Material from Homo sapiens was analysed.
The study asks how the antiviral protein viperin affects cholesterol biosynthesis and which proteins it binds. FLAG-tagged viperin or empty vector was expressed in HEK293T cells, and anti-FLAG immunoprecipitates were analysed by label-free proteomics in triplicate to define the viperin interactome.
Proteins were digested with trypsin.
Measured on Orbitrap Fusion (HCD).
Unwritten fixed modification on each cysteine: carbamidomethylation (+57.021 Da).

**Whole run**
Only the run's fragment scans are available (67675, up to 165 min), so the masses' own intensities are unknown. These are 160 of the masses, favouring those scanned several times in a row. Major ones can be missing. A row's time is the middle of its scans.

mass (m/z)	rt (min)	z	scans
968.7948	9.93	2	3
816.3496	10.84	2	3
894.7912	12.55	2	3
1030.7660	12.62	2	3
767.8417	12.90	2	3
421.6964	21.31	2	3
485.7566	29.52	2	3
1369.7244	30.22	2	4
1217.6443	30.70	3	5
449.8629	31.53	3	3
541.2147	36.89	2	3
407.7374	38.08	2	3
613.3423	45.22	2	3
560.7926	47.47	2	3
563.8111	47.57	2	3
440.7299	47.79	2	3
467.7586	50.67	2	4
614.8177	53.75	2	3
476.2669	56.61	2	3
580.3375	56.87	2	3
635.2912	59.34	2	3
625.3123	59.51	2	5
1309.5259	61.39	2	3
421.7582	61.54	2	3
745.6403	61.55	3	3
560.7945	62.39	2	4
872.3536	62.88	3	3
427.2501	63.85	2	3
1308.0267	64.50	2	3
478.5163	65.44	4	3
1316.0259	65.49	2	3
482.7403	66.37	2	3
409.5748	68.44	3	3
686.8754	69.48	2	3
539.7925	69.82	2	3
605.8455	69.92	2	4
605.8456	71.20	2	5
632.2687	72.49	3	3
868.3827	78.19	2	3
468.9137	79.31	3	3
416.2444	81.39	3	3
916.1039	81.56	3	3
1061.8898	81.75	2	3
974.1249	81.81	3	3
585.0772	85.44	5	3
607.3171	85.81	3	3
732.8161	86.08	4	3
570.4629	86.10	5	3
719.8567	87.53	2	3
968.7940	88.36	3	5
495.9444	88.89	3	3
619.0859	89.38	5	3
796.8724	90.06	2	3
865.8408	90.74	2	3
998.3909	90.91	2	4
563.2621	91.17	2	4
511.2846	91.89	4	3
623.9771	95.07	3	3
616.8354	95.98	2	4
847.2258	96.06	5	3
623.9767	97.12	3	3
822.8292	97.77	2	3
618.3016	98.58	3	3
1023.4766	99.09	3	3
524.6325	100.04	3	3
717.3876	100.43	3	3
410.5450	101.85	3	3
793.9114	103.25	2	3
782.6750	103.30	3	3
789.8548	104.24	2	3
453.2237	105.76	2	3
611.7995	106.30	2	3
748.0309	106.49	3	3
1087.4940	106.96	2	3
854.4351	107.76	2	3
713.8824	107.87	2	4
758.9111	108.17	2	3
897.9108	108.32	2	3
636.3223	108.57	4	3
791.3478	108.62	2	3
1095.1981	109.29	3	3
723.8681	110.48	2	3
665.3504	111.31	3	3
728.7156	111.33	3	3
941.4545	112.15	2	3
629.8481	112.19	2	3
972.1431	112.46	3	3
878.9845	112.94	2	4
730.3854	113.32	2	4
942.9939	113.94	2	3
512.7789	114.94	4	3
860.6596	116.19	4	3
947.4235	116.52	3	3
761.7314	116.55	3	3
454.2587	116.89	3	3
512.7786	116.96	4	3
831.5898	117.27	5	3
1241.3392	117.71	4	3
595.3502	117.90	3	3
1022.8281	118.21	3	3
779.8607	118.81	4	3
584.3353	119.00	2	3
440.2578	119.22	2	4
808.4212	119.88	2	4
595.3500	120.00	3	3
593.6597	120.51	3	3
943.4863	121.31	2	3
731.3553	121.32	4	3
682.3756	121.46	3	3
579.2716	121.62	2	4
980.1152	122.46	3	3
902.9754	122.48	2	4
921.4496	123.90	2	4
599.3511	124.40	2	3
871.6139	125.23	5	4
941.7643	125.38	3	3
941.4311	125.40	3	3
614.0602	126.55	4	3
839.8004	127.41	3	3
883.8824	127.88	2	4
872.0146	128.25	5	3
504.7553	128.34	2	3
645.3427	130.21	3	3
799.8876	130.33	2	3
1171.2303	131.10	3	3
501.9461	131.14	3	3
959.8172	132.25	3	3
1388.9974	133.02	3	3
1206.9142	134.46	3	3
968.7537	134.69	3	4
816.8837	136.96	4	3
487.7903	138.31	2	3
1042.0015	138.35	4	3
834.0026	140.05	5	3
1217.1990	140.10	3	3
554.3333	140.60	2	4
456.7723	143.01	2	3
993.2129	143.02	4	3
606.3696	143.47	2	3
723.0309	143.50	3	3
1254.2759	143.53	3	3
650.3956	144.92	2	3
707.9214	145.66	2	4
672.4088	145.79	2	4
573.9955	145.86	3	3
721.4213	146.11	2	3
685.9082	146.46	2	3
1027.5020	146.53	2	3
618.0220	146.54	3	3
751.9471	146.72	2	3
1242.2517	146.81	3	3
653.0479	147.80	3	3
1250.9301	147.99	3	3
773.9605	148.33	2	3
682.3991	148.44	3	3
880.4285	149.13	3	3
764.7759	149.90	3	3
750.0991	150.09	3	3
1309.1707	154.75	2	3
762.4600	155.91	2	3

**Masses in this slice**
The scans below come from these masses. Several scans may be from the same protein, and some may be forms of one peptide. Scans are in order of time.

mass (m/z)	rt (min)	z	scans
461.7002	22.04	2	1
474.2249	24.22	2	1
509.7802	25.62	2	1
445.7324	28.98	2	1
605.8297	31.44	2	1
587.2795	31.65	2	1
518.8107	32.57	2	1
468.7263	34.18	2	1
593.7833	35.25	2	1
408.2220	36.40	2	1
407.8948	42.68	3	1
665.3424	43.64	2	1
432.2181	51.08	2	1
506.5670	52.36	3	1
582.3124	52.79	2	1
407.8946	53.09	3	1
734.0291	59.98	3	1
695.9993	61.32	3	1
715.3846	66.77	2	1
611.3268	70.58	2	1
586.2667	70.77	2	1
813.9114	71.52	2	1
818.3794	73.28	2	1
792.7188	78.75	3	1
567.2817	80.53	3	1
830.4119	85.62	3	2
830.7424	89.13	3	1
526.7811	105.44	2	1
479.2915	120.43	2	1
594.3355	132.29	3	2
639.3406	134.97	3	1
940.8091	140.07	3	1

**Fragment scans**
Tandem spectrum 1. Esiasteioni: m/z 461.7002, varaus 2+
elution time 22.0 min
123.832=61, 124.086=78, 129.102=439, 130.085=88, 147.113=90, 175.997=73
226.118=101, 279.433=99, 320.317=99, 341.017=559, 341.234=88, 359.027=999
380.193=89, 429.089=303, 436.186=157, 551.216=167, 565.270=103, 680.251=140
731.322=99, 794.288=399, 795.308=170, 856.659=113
Fragment ions:
| m/z | ion |
|---|---|
| 147.113 | y1 |
| 436.186 | y3 |
| 551.216 | y4 |
| 680.251 | y5 |
| 794.288 | y6 |
| 129.102 | y1-H2O |
| 130.085 | y1-NH3 |
| 226.118 | b2-NH3 |
Match: KNEDCEK
ID confidence: 99%
Protein: U3 small nucleolar RNA-associated protein NOL7 (NOL7, Q9UMY1)

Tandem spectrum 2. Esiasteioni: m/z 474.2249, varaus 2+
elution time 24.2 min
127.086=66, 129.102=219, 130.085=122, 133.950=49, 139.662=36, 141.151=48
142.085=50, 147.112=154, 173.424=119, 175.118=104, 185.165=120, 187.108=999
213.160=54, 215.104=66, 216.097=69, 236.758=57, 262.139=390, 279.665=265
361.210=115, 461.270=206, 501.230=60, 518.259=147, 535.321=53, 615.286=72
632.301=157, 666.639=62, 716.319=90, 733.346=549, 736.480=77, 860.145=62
Fragment ions:
| m/z | ion |
|---|---|
| 147.112 | y1 |
| 518.259 | y4 |
| 632.301 | y5 |
| 733.346 | y6 |
| 215.104 | b2 |
| 129.102 | y1-H2O |
| 130.085 | y1-NH3 |
| 501.230 | y4-NH3 |
| 716.319 | y6-NH3 |
| 187.108 | a2 |
| 216.097 | int TN |
Match: DVTNNQEK
ID confidence: 98%
Protein: Exosome complex exonuclease RRP44 (DIS3, Q9Y2L1)

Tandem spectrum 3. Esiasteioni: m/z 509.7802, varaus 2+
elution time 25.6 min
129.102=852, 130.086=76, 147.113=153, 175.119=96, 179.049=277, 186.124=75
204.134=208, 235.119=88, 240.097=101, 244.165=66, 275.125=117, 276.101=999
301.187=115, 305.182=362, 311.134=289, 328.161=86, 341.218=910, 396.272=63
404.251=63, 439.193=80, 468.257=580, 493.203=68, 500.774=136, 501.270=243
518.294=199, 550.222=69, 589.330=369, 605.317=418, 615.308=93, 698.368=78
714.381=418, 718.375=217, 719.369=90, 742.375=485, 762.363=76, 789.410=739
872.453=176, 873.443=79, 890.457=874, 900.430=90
Fragment ions:
| m/z | ion |
|---|---|
| 147.113 | y1 |
| 204.134 | y2 |
| 305.182 | y3 |
| 404.251 | y4 |
| 518.294 | y6 |
| 589.330 | y7 |
| 718.375 | y8 |
| 789.410 | y9 |
| 890.457 | y10 |
| 301.187 | b3 |
| 501.270 | b5 |
| 615.308 | b7 |
| 714.381 | b8 |
| 872.453 | b10 |
| 129.102 | y1-H2O |
| 130.086 | y1-NH3 |
| 186.124 | y2-H2O |
| 500.774 | precursor-H2O++ |
Match: KTAEAGGVTGK
ID confidence: 99%
Protein: Poly [ADP-ribose] polymerase 1 (PARP1, P09874)
Likely interfering peptide: RVPDHHPC (2+), giving y1 179.049, y2 276.101, b4 468.257, y4 550.222, b5 605.317, b6 742.375

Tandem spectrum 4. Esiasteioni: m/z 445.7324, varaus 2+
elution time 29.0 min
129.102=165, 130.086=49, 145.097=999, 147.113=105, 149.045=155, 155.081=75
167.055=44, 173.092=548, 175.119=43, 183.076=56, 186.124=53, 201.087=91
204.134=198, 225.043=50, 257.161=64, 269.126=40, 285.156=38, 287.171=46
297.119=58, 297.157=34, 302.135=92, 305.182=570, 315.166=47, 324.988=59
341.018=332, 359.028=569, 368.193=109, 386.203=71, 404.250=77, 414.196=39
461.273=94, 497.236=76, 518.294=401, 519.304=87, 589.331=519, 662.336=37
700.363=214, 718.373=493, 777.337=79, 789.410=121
Against scan 3, the neutral mass is about 128.10 Da lighter. Recurring here: scan 3's y1, y2, y3, y4, y6, y7, y8 and y9. Shifted by that mass: that scan's b3 to 173.092 (b2 here).
Fragment ions:
| m/z | ion |
|---|---|
| 147.113 | y1 |
| 204.134 | y2 |
| 305.182 | y3 |
| 404.250 | y4 |
| 461.273 | y5 |
| 518.294 | y6 |
| 589.331 | y7 |
| 718.373 | y8 |
| 789.410 | y9 |
| 173.092 | b2 |
| 302.135 | b3 |
| 129.102 | y1-H2O |
| 130.086 | y1-NH3 |
| 186.124 | y2-H2O |
| 287.171 | y3-H2O |
| 700.363 | y8-H2O |
| 386.203 | y9-H2O++ |
| 155.081 | b2-H2O |
| 145.097 | a2 |
| 183.076 | int AE-H2O |
| 201.087 | int AE |
| 285.156 | int AGGV |
| 315.166 | int GGVT |
Match: TAEAGGVTGK
ID confidence: 99%
Protein: Poly [ADP-ribose] polymerase 1 (PARP1, P09874)

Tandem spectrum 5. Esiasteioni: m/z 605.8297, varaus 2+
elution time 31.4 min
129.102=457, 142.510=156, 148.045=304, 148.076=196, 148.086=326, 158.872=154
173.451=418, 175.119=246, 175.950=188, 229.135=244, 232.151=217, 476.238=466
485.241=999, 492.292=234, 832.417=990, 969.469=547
Fragment ions:
| m/z | ion |
|---|---|
| 175.119 | y1 |
| 832.417 | y7 |
| 969.469 | y8 |
| 485.241 | y8++ |
| 476.238 | y8-H2O++ |
Match: KIHSQEEALR
ID confidence: 85%
Competing matches: something else (15%)
Protein: Pyridoxal kinase (PDXK, O00764)

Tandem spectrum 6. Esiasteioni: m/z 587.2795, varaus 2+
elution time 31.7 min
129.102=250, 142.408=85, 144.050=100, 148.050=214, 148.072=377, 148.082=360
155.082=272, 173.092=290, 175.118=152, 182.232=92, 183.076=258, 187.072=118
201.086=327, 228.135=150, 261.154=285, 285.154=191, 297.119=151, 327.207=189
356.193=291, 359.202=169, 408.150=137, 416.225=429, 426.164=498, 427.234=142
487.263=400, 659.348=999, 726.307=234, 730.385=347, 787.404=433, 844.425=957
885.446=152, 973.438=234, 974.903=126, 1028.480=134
Fragment ions:
| m/z | ion |
|---|---|
| 175.118 | y1 |
| 359.202 | y3 |
| 416.225 | y4 |
| 487.263 | y5 |
| 659.348 | y7 |
| 730.385 | y8 |
| 787.404 | y9 |
| 844.425 | y10 |
| 201.086 | b2 |
| 183.076 | b2-H2O |
| 426.164 | b5-H2O |
| 173.092 | a2 |
| 155.082 | int GP |
| 187.072 | int EG |
Match: EAEGGAATAGPSR
ID confidence: 99%
Protein: Vacuolar protein sorting-associated protein 18 homolog (VPS18, Q9P253)

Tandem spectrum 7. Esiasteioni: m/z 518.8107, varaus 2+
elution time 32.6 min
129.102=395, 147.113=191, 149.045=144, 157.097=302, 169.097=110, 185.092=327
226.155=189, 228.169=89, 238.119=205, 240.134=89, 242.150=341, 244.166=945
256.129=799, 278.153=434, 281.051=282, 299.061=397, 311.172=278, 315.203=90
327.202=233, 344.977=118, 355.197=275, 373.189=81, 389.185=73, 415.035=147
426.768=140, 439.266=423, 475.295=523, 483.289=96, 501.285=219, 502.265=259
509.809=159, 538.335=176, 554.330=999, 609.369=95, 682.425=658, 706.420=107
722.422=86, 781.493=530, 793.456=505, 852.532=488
Fragment ions:
| m/z | ion |
|---|---|
| 147.113 | y1 |
| 244.166 | y2 |
| 315.203 | y3 |
| 554.330 | y6 |
| 682.425 | y7 |
| 781.493 | y8 |
| 852.532 | y9 |
| 426.768 | y9++ |
| 475.295 | y10++ |
| 185.092 | b2 |
| 256.129 | b3 |
| 355.197 | b4 |
| 483.289 | b5 |
| 242.150 | b5++ |
| 722.422 | b8 |
| 793.456 | b9 |
| 129.102 | y1-H2O |
| 226.155 | y2-H2O |
| 238.119 | b3-H2O |
| 157.097 | a2 |
| 327.202 | a4 |
| 509.809 | precursor-H2O++ |
| 169.097 | int PA |
| 228.169 | int VK |
| 240.134 | int PAA |
| 311.172 | int PAAA |
Match: SPAVKPAAAPK
ID confidence: 99%
Protein: Nucleolar and coiled-body phosphoprotein 1 (NOLC1, Q14978)

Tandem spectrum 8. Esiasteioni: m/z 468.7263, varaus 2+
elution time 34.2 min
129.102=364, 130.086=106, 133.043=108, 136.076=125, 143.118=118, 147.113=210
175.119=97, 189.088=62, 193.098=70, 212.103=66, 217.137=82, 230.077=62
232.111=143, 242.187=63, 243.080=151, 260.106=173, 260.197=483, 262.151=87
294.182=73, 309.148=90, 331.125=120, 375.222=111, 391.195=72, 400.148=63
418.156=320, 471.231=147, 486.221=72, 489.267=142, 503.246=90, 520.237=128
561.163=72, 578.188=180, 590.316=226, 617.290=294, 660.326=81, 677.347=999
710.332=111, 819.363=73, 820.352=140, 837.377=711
Fragment ions:
| m/z | ion |
|---|---|
| 147.113 | y1 |
| 260.197 | y2 |
| 375.222 | y3 |
| 489.267 | y4 |
| 590.316 | y5 |
| 677.347 | y6 |
| 837.377 | y7 |
| 260.106 | b2 |
| 129.102 | y1-H2O |
| 130.086 | y1-NH3 |
| 242.187 | y2-H2O |
| 660.326 | y6-NH3 |
| 819.363 | y7-H2O |
| 820.352 | y7-NH3 |
| 232.111 | a2 |
| 189.088 | int ST |
| 230.077 | int ND |
| 331.125 | int TND |
| 418.156 | int STND |
| 133.043 | imm C(cam) |
Match: VCSTNDLK
ID confidence: 99%
Protein: Poly [ADP-ribose] polymerase 1 (PARP1, P09874)

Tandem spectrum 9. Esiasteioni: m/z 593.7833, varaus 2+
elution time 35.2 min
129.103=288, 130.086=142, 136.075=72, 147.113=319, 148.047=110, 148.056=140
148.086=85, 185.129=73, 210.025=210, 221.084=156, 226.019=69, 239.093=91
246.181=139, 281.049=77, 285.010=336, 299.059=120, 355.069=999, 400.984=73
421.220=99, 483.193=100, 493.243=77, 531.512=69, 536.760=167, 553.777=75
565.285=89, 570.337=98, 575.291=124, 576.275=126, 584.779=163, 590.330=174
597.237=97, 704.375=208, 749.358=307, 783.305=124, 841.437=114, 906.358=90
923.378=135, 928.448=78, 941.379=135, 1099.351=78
Fragment ions:
| m/z | ion |
|---|---|
| 147.113 | y1 |
| 246.181 | y2 |
| 590.330 | y5 |
| 704.375 | y6 |
| 841.437 | y7 |
| 421.220 | y7++ |
| 928.448 | y8 |
| 493.243 | y9++ |
| 536.760 | y10++ |
| 483.193 | b6 |
| 597.237 | b7 |
| 783.305 | b8 |
| 941.379 | b10 |
| 129.103 | y1-H2O |
| 130.086 | y1-NH3 |
| 923.378 | b10-H2O |
| 584.779 | precursor-H2O++ |
Match: GGSGSHNWGTVK
ID confidence: 99%
Protein: SERPINE1 mRNA-binding protein 1 (SERBP1, Q8NC51)

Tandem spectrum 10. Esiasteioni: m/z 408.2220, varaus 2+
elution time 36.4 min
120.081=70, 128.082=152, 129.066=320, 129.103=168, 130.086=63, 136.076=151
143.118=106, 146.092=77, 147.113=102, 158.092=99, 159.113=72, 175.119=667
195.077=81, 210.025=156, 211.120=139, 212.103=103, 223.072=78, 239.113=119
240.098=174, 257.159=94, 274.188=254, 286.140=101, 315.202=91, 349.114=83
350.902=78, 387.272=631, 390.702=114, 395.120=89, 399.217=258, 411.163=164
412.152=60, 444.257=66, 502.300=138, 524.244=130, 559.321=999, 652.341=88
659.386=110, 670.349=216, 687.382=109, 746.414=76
Fragment ions:
| m/z | ion |
|---|---|
| 175.119 | y1 |
| 274.188 | y2 |
| 387.272 | y3 |
| 502.300 | y4 |
| 559.321 | y5 |
| 687.382 | y6 |
| 158.092 | y1-NH3 |
| 257.159 | y2-NH3 |
| 670.349 | y6-NH3 |
| 239.113 | b2-H2O |
| 240.098 | b2-NH3 |
| 411.163 | b4-H2O |
| 524.244 | b5-H2O |
| 399.217 | precursor-H2O++ |
| 286.140 | int GDL |
Match: QQGDLVR
ID confidence: 99%
Protein: Glycine--tRNA ligase (GARS1, P41250)

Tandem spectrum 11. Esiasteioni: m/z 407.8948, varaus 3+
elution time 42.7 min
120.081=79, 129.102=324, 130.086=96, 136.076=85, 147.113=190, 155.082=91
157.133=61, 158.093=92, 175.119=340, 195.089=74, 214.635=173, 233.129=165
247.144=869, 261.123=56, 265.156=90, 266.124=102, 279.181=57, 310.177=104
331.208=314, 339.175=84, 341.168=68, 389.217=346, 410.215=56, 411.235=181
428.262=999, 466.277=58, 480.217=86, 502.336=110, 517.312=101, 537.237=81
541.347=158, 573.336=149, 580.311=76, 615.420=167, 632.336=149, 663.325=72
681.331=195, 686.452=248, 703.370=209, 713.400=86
Fragment ions:
| m/z | ion |
|---|---|
| 175.119 | y1 |
| 331.208 | y3 |
| 428.262 | y4 |
| 214.635 | y4++ |
| 541.347 | y5 |
| 713.400 | y7 |
| 339.175 | b3 |
| 410.215 | b4 |
| 681.331 | b7 |
| 341.168 | b7++ |
| 158.093 | y1-NH3 |
| 411.235 | y4-NH3 |
| 663.325 | b7-H2O |
| 155.082 | int PG |
Match: KGH(+15.99)AVGDIPGVR
ID confidence: 70%
Competing matches: something else (30%)
Protein: Small ribosomal subunit protein uS12 (RPS23, P62266), if the peptide is right

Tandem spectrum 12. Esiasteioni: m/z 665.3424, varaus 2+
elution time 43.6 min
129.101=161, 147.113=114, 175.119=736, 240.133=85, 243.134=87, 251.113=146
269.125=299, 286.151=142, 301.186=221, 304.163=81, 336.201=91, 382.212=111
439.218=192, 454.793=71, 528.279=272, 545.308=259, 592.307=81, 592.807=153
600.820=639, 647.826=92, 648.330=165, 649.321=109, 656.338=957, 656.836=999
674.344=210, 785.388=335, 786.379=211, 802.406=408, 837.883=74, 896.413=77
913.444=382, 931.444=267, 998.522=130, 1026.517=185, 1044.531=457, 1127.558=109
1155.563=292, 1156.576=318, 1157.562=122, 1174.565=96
Fragment ions:
| m/z | ion |
|---|---|
| 175.119 | y1 |
| 304.163 | y2 |
| 545.308 | y4 |
| 674.344 | y5 |
| 802.406 | y6 |
| 931.444 | y7 |
| 1044.531 | y8 |
| 600.820 | y9++ |
| 286.151 | b2 |
| 528.279 | b4 |
| 656.338 | b5 |
| 785.388 | b6 |
| 913.444 | b7 |
| 1026.517 | b8 |
| 1155.563 | b9 |
| 592.307 | y9-NH3++ |
| 269.125 | b2-NH3 |
| 382.212 | b3-NH3 |
| 896.413 | b7-NH3 |
| 998.522 | a8 |
| 656.836 | precursor-NH3++ |
| 243.134 | int LE |
| 1156.576 | b9 13C |
Match: ERLEQEQLER
ID confidence: 99%
Protein: Protein enabled homolog (ENAH, Q8N8S7)

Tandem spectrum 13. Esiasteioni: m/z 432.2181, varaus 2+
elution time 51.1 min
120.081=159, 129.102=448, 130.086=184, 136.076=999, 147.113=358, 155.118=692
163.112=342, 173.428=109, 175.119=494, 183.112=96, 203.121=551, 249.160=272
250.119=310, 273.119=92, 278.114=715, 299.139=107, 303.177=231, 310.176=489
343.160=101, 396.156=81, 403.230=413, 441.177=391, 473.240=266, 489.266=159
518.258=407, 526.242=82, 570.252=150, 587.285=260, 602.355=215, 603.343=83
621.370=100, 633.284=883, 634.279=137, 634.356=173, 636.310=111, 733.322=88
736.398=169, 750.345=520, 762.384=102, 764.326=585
Fragment ions:
| m/z | ion |
|---|---|
| 147.113 | y1 |
| 489.266 | y4 |
| 602.355 | y5 |
| 762.384 | y6 |
| 129.102 | y1-H2O |
| 130.086 | y1-NH3 |
Match: TCLDNLK
ID confidence: 90%
Protein: Ras GTPase-activating-like protein IQGAP2 (IQGAP2, Q13576)

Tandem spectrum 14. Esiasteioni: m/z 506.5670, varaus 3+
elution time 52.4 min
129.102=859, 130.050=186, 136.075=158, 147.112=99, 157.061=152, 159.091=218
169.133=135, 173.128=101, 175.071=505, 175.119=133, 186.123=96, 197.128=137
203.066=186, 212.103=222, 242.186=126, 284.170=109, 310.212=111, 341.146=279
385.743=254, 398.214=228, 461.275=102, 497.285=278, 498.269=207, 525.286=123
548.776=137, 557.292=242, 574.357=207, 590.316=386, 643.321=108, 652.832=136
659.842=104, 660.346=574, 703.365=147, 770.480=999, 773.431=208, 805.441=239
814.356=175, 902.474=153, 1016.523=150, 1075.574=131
Fragment ions:
| m/z | ion |
|---|---|
| 147.112 | y1 |
| 284.170 | y2 |
| 398.214 | y3 |
| 497.285 | y4 |
| 660.346 | y5 |
| 773.431 | y6 |
| 902.474 | y7 |
| 1016.523 | y8 |
| 557.292 | y9++ |
| 203.066 | b2 |
| 129.102 | y1-H2O |
| 643.321 | y5-NH3 |
| 548.776 | y9-NH3++ |
| 175.071 | a2 |
| 341.146 | int PNE |
| 136.075 | imm Y |
Match: DSSDPNELYVNHK
ID confidence: 99%
Protein: DNA-directed RNA polymerases I and III subunit RPAC1 (POLR1C, O15160)

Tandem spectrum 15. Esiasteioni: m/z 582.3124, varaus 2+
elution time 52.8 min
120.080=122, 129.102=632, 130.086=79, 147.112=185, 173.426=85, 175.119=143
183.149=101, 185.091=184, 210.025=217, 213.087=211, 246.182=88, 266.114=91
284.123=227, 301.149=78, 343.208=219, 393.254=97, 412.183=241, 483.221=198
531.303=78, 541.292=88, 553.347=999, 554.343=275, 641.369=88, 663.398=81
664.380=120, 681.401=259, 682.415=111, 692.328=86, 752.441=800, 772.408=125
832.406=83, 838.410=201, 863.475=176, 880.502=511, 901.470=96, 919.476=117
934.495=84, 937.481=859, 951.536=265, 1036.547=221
Fragment ions:
| m/z | ion |
|---|---|
| 175.119 | y1 |
| 343.208 | y3 |
| 553.347 | y5 |
| 681.401 | y6 |
| 752.441 | y7 |
| 880.502 | y8 |
| 951.536 | y9 |
| 213.087 | b2 |
| 284.123 | b3 |
| 412.183 | b4 |
| 483.221 | b5 |
| 664.380 | y6-NH3 |
| 863.475 | y8-NH3 |
| 266.114 | b3-H2O |
| 185.091 | a2 |
Match: DPAQAQPLPAR
ID confidence: 99%
Protein: Ras-associating and dilute domain-containing protein (RADIL, Q96JH8)
Likely interfering peptide: KVVEQGMFVK (2+), giving y1 147.112, y2 246.182, y7 838.410, b8 919.476, y8 937.481, y9 1036.547

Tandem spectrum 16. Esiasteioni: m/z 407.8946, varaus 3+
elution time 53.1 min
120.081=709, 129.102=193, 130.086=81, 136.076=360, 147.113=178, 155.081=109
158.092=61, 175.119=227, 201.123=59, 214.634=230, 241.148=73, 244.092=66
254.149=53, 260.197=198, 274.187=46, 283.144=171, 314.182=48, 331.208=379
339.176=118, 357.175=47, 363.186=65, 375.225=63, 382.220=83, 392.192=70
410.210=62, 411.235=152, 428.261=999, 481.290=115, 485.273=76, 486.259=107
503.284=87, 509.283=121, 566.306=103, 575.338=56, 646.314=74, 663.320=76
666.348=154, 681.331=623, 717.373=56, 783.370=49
Fragment ions:
| m/z | ion |
|---|---|
| 175.119 | y1 |
| 274.187 | y2 |
| 331.208 | y3 |
| 428.261 | y4 |
| 214.634 | y4++ |
| 339.176 | b3 |
| 410.210 | b4 |
| 509.283 | b5 |
| 566.306 | b6 |
| 681.331 | b7 |
| 158.092 | y1-NH3 |
| 314.182 | y3-NH3 |
| 411.235 | y4-NH3 |
| 663.320 | b7-H2O |
| 382.220 | a4 |
| 481.290 | a5 |
| 155.081 | int PG |
| 254.149 | int PGV |
Match: KGH(+15.99)AVGDIPGVR
ID confidence: 70%
Competing matches: something else (30%)
Protein: Small ribosomal subunit protein uS12 (RPS23, P62266), if the peptide is right

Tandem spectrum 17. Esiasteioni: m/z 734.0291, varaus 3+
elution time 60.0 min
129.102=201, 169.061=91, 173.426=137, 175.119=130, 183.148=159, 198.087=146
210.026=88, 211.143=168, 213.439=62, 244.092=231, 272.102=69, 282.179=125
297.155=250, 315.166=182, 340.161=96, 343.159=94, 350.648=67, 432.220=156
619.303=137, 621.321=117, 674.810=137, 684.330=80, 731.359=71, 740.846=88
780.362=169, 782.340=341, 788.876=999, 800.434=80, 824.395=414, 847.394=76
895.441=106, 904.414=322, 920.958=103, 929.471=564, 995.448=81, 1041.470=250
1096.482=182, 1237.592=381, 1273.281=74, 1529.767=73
Fragment ions:
| m/z | ion |
|---|---|
| 175.119 | y1 |
| 432.220 | y3 |
| 847.394 | y7 |
| 904.414 | y8 |
| 1041.470 | y9 |
| 1237.592 | y11 |
| 619.303 | y11++ |
| 788.876 | y14++ |
| 824.395 | y15++ |
| 929.471 | y17++ |
| 244.092 | b3 |
| 343.159 | b4 |
| 674.810 | y12-NH3++ |
| 780.362 | y14-NH3++ |
| 920.958 | y17-NH3++ |
| 169.061 | b2-H2O |
| 315.166 | a4 |
| 183.148 | int PL-CO |
| 211.143 | int PL |
| 282.179 | int PLA |
| 340.161 | int PNQ |
Match: EGGVPLAPNQPVHGTQADQER
ID confidence: 99%
Protein: Autophagy-related protein 13 (ATG13, O75143)

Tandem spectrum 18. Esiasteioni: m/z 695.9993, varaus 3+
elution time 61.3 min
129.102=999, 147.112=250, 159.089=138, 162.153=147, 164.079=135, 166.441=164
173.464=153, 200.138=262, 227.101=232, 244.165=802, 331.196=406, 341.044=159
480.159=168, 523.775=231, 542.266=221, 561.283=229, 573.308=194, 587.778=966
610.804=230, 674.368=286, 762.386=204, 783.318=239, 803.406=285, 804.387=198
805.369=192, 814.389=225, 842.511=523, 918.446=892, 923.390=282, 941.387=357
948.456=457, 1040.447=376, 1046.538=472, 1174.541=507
Against scan 9, the neutral mass is about 899.42 Da heavier. Recurring here: scan 9's b8, b10 and y1.
Fragment ions:
| m/z | ion |
|---|---|
| 147.112 | y1 |
| 244.165 | y2 |
| 331.196 | y3 |
| 561.283 | y5 |
| 674.368 | y6 |
| 803.406 | y7 |
| 918.446 | y8 |
| 1046.538 | y9 |
| 523.775 | y9++ |
| 573.308 | y10++ |
| 783.318 | b8 |
| 941.387 | b10 |
| 1040.447 | b11 |
| 129.102 | y1-H2O |
| 923.390 | b10-H2O |
| 805.369 | b16-NH3++ |
| 159.089 | imm W |
Match: GGSGSHNWGTVKDELTESPK
ID confidence: 99%
Protein: SERPINE1 mRNA-binding protein 1 (SERBP1, Q8NC51)

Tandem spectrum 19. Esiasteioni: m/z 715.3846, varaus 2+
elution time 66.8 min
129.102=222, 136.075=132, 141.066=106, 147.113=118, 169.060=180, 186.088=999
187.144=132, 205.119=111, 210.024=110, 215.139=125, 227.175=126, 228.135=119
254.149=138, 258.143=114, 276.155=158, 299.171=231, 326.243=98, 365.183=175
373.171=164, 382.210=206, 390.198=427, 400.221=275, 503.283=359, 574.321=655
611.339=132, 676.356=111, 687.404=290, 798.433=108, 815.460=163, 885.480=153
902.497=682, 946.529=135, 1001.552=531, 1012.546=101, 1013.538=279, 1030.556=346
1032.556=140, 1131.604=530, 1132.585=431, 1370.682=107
Fragment ions:
| m/z | ion |
|---|---|
| 147.113 | y1 |
| 276.155 | y2 |
| 390.198 | y3 |
| 503.283 | y4 |
| 574.321 | y5 |
| 687.404 | y6 |
| 815.460 | y7 |
| 902.497 | y8 |
| 1030.556 | y9 |
| 1131.604 | y10 |
| 186.088 | b2 |
| 299.171 | b3 |
| 400.221 | b4 |
| 129.102 | y1-H2O |
| 258.143 | y2-H2O |
| 373.171 | y3-NH3 |
| 798.433 | y7-NH3 |
| 885.480 | y8-NH3 |
| 1012.546 | y9-H2O |
| 1013.538 | y9-NH3 |
| 169.060 | b2-NH3 |
| 382.210 | b4-H2O |
| 187.144 | int LT-CO |
| 215.139 | int LT |
| 228.135 | int NL |
Match: ANLTQSQIALNEK
ID confidence: 99%
Protein: Eukaryotic translation initiation factor 3 subunit F (EIF3F, O00303)

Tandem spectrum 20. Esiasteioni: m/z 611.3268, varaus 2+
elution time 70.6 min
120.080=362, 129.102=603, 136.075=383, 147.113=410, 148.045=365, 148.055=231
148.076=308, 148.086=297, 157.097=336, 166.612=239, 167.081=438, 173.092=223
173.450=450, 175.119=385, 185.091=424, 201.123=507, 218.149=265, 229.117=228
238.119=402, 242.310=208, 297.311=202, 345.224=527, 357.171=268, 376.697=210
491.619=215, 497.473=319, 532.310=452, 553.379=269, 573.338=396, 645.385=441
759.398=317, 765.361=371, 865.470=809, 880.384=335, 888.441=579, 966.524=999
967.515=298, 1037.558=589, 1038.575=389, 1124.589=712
Fragment ions:
| m/z | ion |
|---|---|
| 147.113 | y1 |
| 218.149 | y2 |
| 532.310 | y6 |
| 645.385 | y7 |
| 865.470 | y9 |
| 966.524 | y10 |
| 1037.558 | y11 |
| 1124.589 | y12 |
| 185.091 | b2 |
| 357.171 | b4 |
| 129.102 | y1-H2O |
| 201.123 | y2-NH3 |
| 167.081 | b2-H2O |
| 238.119 | b3-H2O |
| 157.097 | a2 |
| 173.092 | int AT |
| 136.075 | imm Y |
Match: PSATGYLGSVAAK
ID confidence: 99%
Protein: Protein Wiz (WIZ, O95785)

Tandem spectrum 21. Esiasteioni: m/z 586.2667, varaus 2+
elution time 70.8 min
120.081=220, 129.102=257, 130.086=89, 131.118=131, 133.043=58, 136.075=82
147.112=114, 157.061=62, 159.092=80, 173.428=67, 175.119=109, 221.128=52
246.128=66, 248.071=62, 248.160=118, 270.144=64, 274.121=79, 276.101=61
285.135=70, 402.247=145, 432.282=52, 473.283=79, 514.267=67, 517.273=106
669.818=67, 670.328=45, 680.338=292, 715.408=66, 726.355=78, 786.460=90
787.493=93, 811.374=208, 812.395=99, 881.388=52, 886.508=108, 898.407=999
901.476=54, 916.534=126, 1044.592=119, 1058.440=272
Fragment ions:
| m/z | ion |
|---|---|
| 175.119 | y1 |
| 402.247 | y3 |
| 517.273 | y4 |
| 680.338 | y5 |
| 811.374 | y6 |
| 898.407 | y7 |
| 1058.440 | y8 |
| 274.121 | b2 |
| 881.388 | y7-NH3 |
| 246.128 | a2 |
| 248.071 | int CS |
| 133.043 | imm C(cam) |
| 136.075 | imm Y |
Match: ICSMYDNLR
ID confidence: 99%
Protein: Protein PAT1 homolog 1 (PATL1, Q86TB9)
Likely interfering peptide: KQELLEALTK (2+), giving y1 147.112, y2 248.160, y4 432.282, y7 787.493, y8 916.534, y9 1044.592

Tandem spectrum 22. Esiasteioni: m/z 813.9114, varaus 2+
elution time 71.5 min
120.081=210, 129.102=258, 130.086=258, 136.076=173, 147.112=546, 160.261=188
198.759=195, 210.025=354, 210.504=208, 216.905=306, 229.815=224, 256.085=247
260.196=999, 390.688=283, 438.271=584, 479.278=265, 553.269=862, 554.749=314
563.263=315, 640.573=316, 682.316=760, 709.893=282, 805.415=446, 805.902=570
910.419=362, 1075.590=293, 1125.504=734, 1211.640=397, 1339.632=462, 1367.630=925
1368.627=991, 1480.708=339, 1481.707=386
Fragment ions:
| m/z | ion |
|---|---|
| 147.112 | y1 |
| 260.196 | y2 |
| 553.269 | b5 |
| 682.316 | b6 |
| 910.419 | b8 |
| 1125.504 | b10 |
| 563.263 | b10++ |
| 1367.630 | b12 |
| 1480.708 | b13 |
| 129.102 | y1-H2O |
| 130.086 | y1-NH3 |
| 554.749 | b10-NH3++ |
| 1339.632 | a12 |
| 1368.627 | b12 13C |
| 1481.707 | b13 13C |
Match: RPSPDEPMTNLELK
ID confidence: 90%
Protein: Cysteine and histidine-rich domain-containing protein 1 (CHORDC1, Q9UHD1)

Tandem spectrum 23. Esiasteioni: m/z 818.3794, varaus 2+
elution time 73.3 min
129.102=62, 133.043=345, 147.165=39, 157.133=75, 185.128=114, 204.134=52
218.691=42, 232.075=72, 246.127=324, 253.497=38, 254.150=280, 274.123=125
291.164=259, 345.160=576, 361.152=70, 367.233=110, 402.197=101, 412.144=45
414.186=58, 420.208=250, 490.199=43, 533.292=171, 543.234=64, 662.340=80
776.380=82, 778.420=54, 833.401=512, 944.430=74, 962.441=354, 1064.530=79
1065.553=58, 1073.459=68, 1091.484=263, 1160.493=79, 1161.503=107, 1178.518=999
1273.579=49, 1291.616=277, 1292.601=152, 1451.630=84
Fragment ions:
| m/z | ion |
|---|---|
| 204.134 | y2 |
| 291.164 | y3 |
| 420.208 | y4 |
| 533.292 | y5 |
| 662.340 | y6 |
| 776.380 | y7 |
| 833.401 | y8 |
| 962.441 | y9 |
| 1091.484 | y10 |
| 1178.518 | y11 |
| 1451.630 | y13 |
| 185.128 | b2 |
| 345.160 | b3 |
| 129.102 | y1-H2O |
| 402.197 | y4-H2O |
| 944.430 | y9-H2O |
| 1160.493 | y11-H2O |
| 1161.503 | y11-NH3 |
| 1273.579 | y12-H2O |
| 157.133 | a2 |
| 232.075 | int AC |
| 246.127 | int CL-CO |
| 274.123 | int CL |
| 361.152 | int CLS |
| 490.199 | int CLSE |
| 133.043 | imm C(cam) |
Match: LACLSEEGNEIESGK
ID confidence: 99%
Protein: Exosome complex exonuclease RRP44 (DIS3, Q9Y2L1)

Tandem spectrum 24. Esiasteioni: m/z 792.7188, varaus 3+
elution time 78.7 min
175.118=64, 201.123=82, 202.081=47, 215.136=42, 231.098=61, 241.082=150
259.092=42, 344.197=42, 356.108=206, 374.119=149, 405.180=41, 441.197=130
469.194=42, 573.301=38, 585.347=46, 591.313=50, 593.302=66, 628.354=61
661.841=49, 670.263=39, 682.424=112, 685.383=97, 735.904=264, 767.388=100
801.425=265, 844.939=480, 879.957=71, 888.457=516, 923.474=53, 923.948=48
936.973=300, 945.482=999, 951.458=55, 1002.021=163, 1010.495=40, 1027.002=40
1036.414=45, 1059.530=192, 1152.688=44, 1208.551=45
Fragment ions:
| m/z | ion |
|---|---|
| 175.118 | y1 |
| 682.424 | y6 |
| 628.354 | y12++ |
| 685.383 | y13++ |
| 735.904 | y14++ |
| 801.425 | y15++ |
| 844.939 | y16++ |
| 888.457 | y17++ |
| 945.482 | y18++ |
| 1002.021 | y19++ |
| 1059.530 | y20++ |
| 259.092 | b2 |
| 374.119 | b3 |
| 936.973 | y18-NH3++ |
| 241.082 | b2-H2O |
| 356.108 | b3-H2O |
| 469.194 | b4-H2O |
| 670.263 | b6-H2O |
| 231.098 | a2 |
| 201.123 | int VT |
| 202.081 | int NS |
Match: EEDINSSMTNSTAASRPPVTLR
ID confidence: 99%
Protein: Poly(rC)-binding protein 1 (PCBP1, Q15365)

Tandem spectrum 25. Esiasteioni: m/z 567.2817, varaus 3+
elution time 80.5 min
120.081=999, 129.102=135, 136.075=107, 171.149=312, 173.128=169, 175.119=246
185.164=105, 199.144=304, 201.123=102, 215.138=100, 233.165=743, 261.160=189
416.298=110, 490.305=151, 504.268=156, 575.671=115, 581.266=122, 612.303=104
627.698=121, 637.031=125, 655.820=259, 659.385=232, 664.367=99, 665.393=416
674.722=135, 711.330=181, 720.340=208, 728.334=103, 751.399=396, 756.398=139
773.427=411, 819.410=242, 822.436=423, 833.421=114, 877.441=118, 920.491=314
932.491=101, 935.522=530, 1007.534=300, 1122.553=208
Fragment ions:
| m/z | ion |
|---|---|
| 175.119 | y1 |
| 416.298 | y3 |
| 659.385 | y5 |
| 773.427 | y6 |
| 920.491 | y7 |
| 1007.534 | y8 |
| 504.268 | y8++ |
| 1122.553 | y9 |
| 612.303 | y10++ |
| 655.820 | y11++ |
| 720.340 | y12++ |
| 261.160 | b2 |
| 756.398 | y6-NH3 |
| 711.330 | y12-H2O++ |
| 233.165 | a2 |
| 120.081 | imm F |
Match: FLESTDSFNNELKR
ID confidence: 99%
Protein: SWI/SNF-related matrix-associated actin-dependent regulator of chromatin subfamily E member 1 (SMARCE1, Q969G3)

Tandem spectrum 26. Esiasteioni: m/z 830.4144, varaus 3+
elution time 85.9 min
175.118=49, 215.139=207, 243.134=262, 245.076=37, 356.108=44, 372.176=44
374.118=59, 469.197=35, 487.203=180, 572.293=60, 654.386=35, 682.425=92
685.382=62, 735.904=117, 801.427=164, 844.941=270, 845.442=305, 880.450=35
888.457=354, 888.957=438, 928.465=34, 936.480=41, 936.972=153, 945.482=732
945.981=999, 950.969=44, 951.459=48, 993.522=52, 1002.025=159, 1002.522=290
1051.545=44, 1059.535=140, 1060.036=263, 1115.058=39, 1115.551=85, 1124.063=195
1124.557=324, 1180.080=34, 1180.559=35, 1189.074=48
Relative to scan 24, the neutral mass is about 113.09 Da heavier. Shared peaks include scan 24's y13++, y14++, y15++, y16++, y17++, y18++, y19++ and y20++. Shifted by that mass: that scan's b2 to 372.176 (b3 here), b3 to 487.203 (b4 here).
Fragment ions:
| m/z | ion |
|---|---|
| 175.118 | y1 |
| 682.425 | y6 |
| 685.382 | y13++ |
| 735.904 | y14++ |
| 801.427 | y15++ |
| 844.941 | y16++ |
| 888.457 | y17++ |
| 945.482 | y18++ |
| 1002.025 | y19++ |
| 1059.535 | y20++ |
| 1124.063 | y21++ |
| 243.134 | b2 |
| 372.176 | b3 |
| 487.203 | b4 |
| 936.480 | y18-H2O++ |
| 936.972 | y18-NH3++ |
| 1115.058 | y21-H2O++ |
| 1115.551 | y21-NH3++ |
| 469.197 | b4-H2O |
| 215.139 | a2 |
| 245.076 | int ED |
| 356.108 | int EED-H2O |
| 374.118 | int EED |
| 845.442 | y16++ 13C |
| 888.957 | y17++ 13C |
| 945.981 | y18++ 13C |
| 1002.522 | y19++ 13C |
| 1060.036 | y20++ 13C |
| 1124.557 | y21++ 13C |
Match: LEEDINSSMTNSTAASRPPVTLR
ID confidence: 99%
Protein: Poly(rC)-binding protein 1 (PCBP1, Q15365)

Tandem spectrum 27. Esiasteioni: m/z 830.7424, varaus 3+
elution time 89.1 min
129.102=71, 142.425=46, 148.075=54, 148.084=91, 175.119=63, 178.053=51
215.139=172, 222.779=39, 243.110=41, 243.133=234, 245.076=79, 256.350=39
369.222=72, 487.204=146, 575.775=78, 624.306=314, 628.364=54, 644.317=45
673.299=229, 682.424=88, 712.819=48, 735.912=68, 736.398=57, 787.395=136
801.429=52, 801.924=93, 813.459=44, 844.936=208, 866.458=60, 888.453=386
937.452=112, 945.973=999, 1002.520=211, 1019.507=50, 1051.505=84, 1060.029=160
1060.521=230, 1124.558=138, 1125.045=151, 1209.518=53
Relative to scan 26, this peptide measures about 0.98 Da heavier. The peaks in common include scan 26's b2, b4, y1, y6, y14++, y15++, y16++ and y17++. Moved by the same mass, divided by the ion's charge: scan 26's y18++ to 945.973, y19++ to 1002.520, y20++ to 1060.029, y21++ to 1124.558.
Fragment ions:
| m/z | ion |
|---|---|
| 175.119 | y1 |
| 682.424 | y6 |
| 628.364 | y12++ |
| 735.912 | y14++ |
| 801.429 | y15++ |
| 844.936 | y16++ |
| 888.453 | y17++ |
| 945.973 | y18++ |
| 1002.520 | y19++ |
| 1060.029 | y20++ |
| 1124.558 | y21++ |
| 243.133 | b2 |
| 487.204 | b4 |
| 1051.505 | b20++ |
| 937.452 | y18-NH3++ |
| 215.139 | a2 |
| 245.076 | int ED |
| 801.924 | y15++ 13C |
Match: LEEDIN(+0.98)SSMTNSTAASRPPVTLR
ID confidence: 98%
Protein: Poly(rC)-binding protein 1 (PCBP1, Q15365)

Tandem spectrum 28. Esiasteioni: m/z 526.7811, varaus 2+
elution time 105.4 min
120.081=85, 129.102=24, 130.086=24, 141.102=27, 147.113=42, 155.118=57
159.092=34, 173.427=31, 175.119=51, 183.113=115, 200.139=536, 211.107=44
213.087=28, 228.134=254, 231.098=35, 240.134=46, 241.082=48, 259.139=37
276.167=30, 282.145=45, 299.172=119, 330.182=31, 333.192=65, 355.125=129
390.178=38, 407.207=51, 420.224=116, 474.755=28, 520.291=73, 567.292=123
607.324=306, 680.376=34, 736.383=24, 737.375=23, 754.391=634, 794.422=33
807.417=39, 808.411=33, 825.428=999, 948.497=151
Fragment ions:
| m/z | ion |
|---|---|
| 175.119 | y1 |
| 276.167 | y2 |
| 754.391 | y6 |
| 825.428 | y7 |
| 228.134 | b2 |
| 299.172 | b3 |
| 259.139 | y2-NH3 |
| 736.383 | y6-H2O |
| 807.417 | y7-H2O |
| 211.107 | b2-NH3 |
| 282.145 | b3-NH3 |
| 200.139 | a2 |
| 120.081 | imm F |
Match: INALFMSTR
ID confidence: 25%
Competing matches: something else (75%)

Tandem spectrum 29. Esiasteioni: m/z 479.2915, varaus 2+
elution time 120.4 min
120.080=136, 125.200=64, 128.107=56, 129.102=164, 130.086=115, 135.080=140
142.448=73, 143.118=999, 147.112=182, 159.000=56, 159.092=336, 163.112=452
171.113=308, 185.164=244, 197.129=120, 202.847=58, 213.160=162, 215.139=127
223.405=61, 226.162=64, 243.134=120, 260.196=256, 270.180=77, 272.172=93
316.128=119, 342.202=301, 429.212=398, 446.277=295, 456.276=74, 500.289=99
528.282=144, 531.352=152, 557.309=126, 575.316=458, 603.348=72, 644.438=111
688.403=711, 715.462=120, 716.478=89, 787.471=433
Fragment ions:
| m/z | ion |
|---|---|
| 147.112 | y1 |
| 260.196 | y2 |
| 446.277 | y3 |
| 575.316 | y4 |
| 688.403 | y5 |
| 787.471 | y6 |
| 171.113 | b2 |
| 270.180 | b3 |
| 129.102 | y1-H2O |
| 130.086 | y1-NH3 |
| 557.309 | y4-H2O |
| 143.118 | a2 |
| 185.164 | int LV-CO |
| 213.160 | int LV |
| 215.139 | int LE-CO |
| 243.134 | int LE |
| 316.128 | int EW |
| 342.202 | int VLE |
| 429.212 | int LEW |
| 528.282 | int VLEW |
| 159.092 | imm W |
Match: GLVLEWIK
ID confidence: 99%
Protein: Phosphoserine aminotransferase (PSAT1, Q9Y617)

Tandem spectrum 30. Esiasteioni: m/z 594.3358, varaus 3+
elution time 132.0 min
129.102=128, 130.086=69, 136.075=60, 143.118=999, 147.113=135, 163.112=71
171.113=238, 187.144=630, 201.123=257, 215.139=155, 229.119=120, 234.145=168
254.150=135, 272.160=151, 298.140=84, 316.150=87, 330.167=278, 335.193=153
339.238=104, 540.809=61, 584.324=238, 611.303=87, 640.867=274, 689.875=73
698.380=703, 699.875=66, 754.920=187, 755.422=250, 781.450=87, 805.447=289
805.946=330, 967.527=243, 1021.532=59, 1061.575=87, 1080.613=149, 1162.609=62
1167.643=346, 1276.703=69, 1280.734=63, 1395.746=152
Fragment ions: none
Match: unassigned

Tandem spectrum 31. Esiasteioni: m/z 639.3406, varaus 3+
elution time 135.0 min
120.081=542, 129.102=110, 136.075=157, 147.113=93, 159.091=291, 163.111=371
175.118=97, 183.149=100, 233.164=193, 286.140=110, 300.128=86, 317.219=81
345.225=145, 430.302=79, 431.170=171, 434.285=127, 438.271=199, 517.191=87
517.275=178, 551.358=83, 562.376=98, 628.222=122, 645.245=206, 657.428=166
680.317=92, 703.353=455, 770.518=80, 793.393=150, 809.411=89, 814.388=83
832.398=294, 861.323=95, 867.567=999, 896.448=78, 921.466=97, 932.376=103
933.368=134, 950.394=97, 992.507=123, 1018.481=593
Fragment ions:
| m/z | ion |
|---|---|
| 147.113 | y1 |
| 317.219 | y3 |
| 430.302 | y4 |
| 657.428 | y6 |
| 770.518 | y7 |
| 867.567 | y8 |
| 434.285 | y8++ |
| 300.128 | b4 |
| 517.191 | b6 |
| 645.245 | b7 |
| 950.394 | b10 |
| 129.102 | y1-H2O |
| 628.222 | b7-NH3 |
| 861.323 | b9-H2O |
| 932.376 | b10-H2O |
| 933.368 | b10-NH3 |
| 438.271 | int PLNL |
| 551.358 | int PLNLI |
| 120.081 | imm F |
Match: QGGGCGQFSAVPLNLIGLK
ID confidence: 99%
Protein: Phosphoserine aminotransferase (PSAT1, Q9Y617)

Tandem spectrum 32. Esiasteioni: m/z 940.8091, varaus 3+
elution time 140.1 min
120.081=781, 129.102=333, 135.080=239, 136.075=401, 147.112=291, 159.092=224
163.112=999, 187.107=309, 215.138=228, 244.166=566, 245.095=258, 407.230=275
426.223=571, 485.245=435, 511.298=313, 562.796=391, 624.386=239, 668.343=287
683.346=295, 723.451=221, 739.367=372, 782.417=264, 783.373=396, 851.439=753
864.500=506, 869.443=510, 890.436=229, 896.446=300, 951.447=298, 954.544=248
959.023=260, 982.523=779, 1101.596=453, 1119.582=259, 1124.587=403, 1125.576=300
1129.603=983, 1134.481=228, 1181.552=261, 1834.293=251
Fragment ions: none
Match: no peptide assigned

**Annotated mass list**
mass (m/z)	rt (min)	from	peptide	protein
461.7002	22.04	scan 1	KNEDCEK	NOL7
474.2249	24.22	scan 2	DVTNNQEK	DIS3
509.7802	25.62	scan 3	KTAEAGGVTGK	PARP1
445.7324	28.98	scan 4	TAEAGGVTGK	PARP1
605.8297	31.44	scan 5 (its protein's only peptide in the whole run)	KIHSQEEALR	PDXK (rests on one peptide)
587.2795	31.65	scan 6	EAEGGAATAGPSR	VPS18
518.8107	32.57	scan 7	SPAVKPAAAPK	NOLC1
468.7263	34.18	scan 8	VCSTNDLK	PARP1
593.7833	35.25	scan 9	GGSGSHNWGTVK	SERBP1
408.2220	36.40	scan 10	QQGDLVR	GARS1
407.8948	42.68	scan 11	KGH(+15.99)AVGDIPGVR (uncertain)	RPS23, if the peptide is right
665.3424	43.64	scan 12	ERLEQEQLER	ENAH
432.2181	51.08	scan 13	TCLDNLK	IQGAP2
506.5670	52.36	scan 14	DSSDPNELYVNHK	POLR1C
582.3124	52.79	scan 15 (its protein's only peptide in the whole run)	DPAQAQPLPAR	RADIL (rests on one peptide)
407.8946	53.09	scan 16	KGH(+15.99)AVGDIPGVR (uncertain)	RPS23, if the peptide is right
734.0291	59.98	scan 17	EGGVPLAPNQPVHGTQADQER	ATG13
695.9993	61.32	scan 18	GGSGSHNWGTVKDELTESPK	SERBP1
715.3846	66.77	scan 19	ANLTQSQIALNEK	EIF3F
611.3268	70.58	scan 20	PSATGYLGSVAAK	WIZ
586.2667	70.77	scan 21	ICSMYDNLR	PATL1
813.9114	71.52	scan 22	RPSPDEPMTNLELK	CHORDC1
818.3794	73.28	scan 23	LACLSEEGNEIESGK	DIS3
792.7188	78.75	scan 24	EEDINSSMTNSTAASRPPVTLR	PCBP1
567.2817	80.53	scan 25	FLESTDSFNNELKR	SMARCE1
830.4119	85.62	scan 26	LEEDINSSMTNSTAASRPPVTLR	PCBP1
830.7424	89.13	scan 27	LEEDIN(+0.98)SSMTNSTAASRPPVTLR	PCBP1
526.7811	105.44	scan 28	INALFMSTR (only a guess)	-
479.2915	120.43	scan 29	GLVLEWIK	PSAT1
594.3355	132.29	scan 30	unlabelled	-
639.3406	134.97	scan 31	QGGGCGQFSAVPLNLIGLK	PSAT1
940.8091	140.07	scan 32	unlabelled	-

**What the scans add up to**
- Scans 2 and 23: 2 peptides of Exosome complex exonuclease RRP44 (DIS3, Q9Y2L1). These scans cover residues 111-118 and 211-225 of its 958 residues.
- Scans 3, 4 and 8: 3 peptides of Poly [ADP-ribose] polymerase 1 (PARP1, P09874). These scans cover residues 87-97 and 255-262 of its 1014 residues.
- Scans 9 and 18: 2 peptides of SERPINE1 mRNA-binding protein 1 (SERBP1, Q8NC51). These scans cover residues 217-236 of its 408 residues.
- Scans 24, 26 and 27: 2 peptides of Poly(rC)-binding protein 1 (PCBP1, Q15365). These scans cover residues 79-101 of its 356 residues.
- Scans 29 and 31: 2 peptides of Phosphoserine aminotransferase (PSAT1, Q9Y617). These scans cover residues 76-94 and 252-259 of its 370 residues.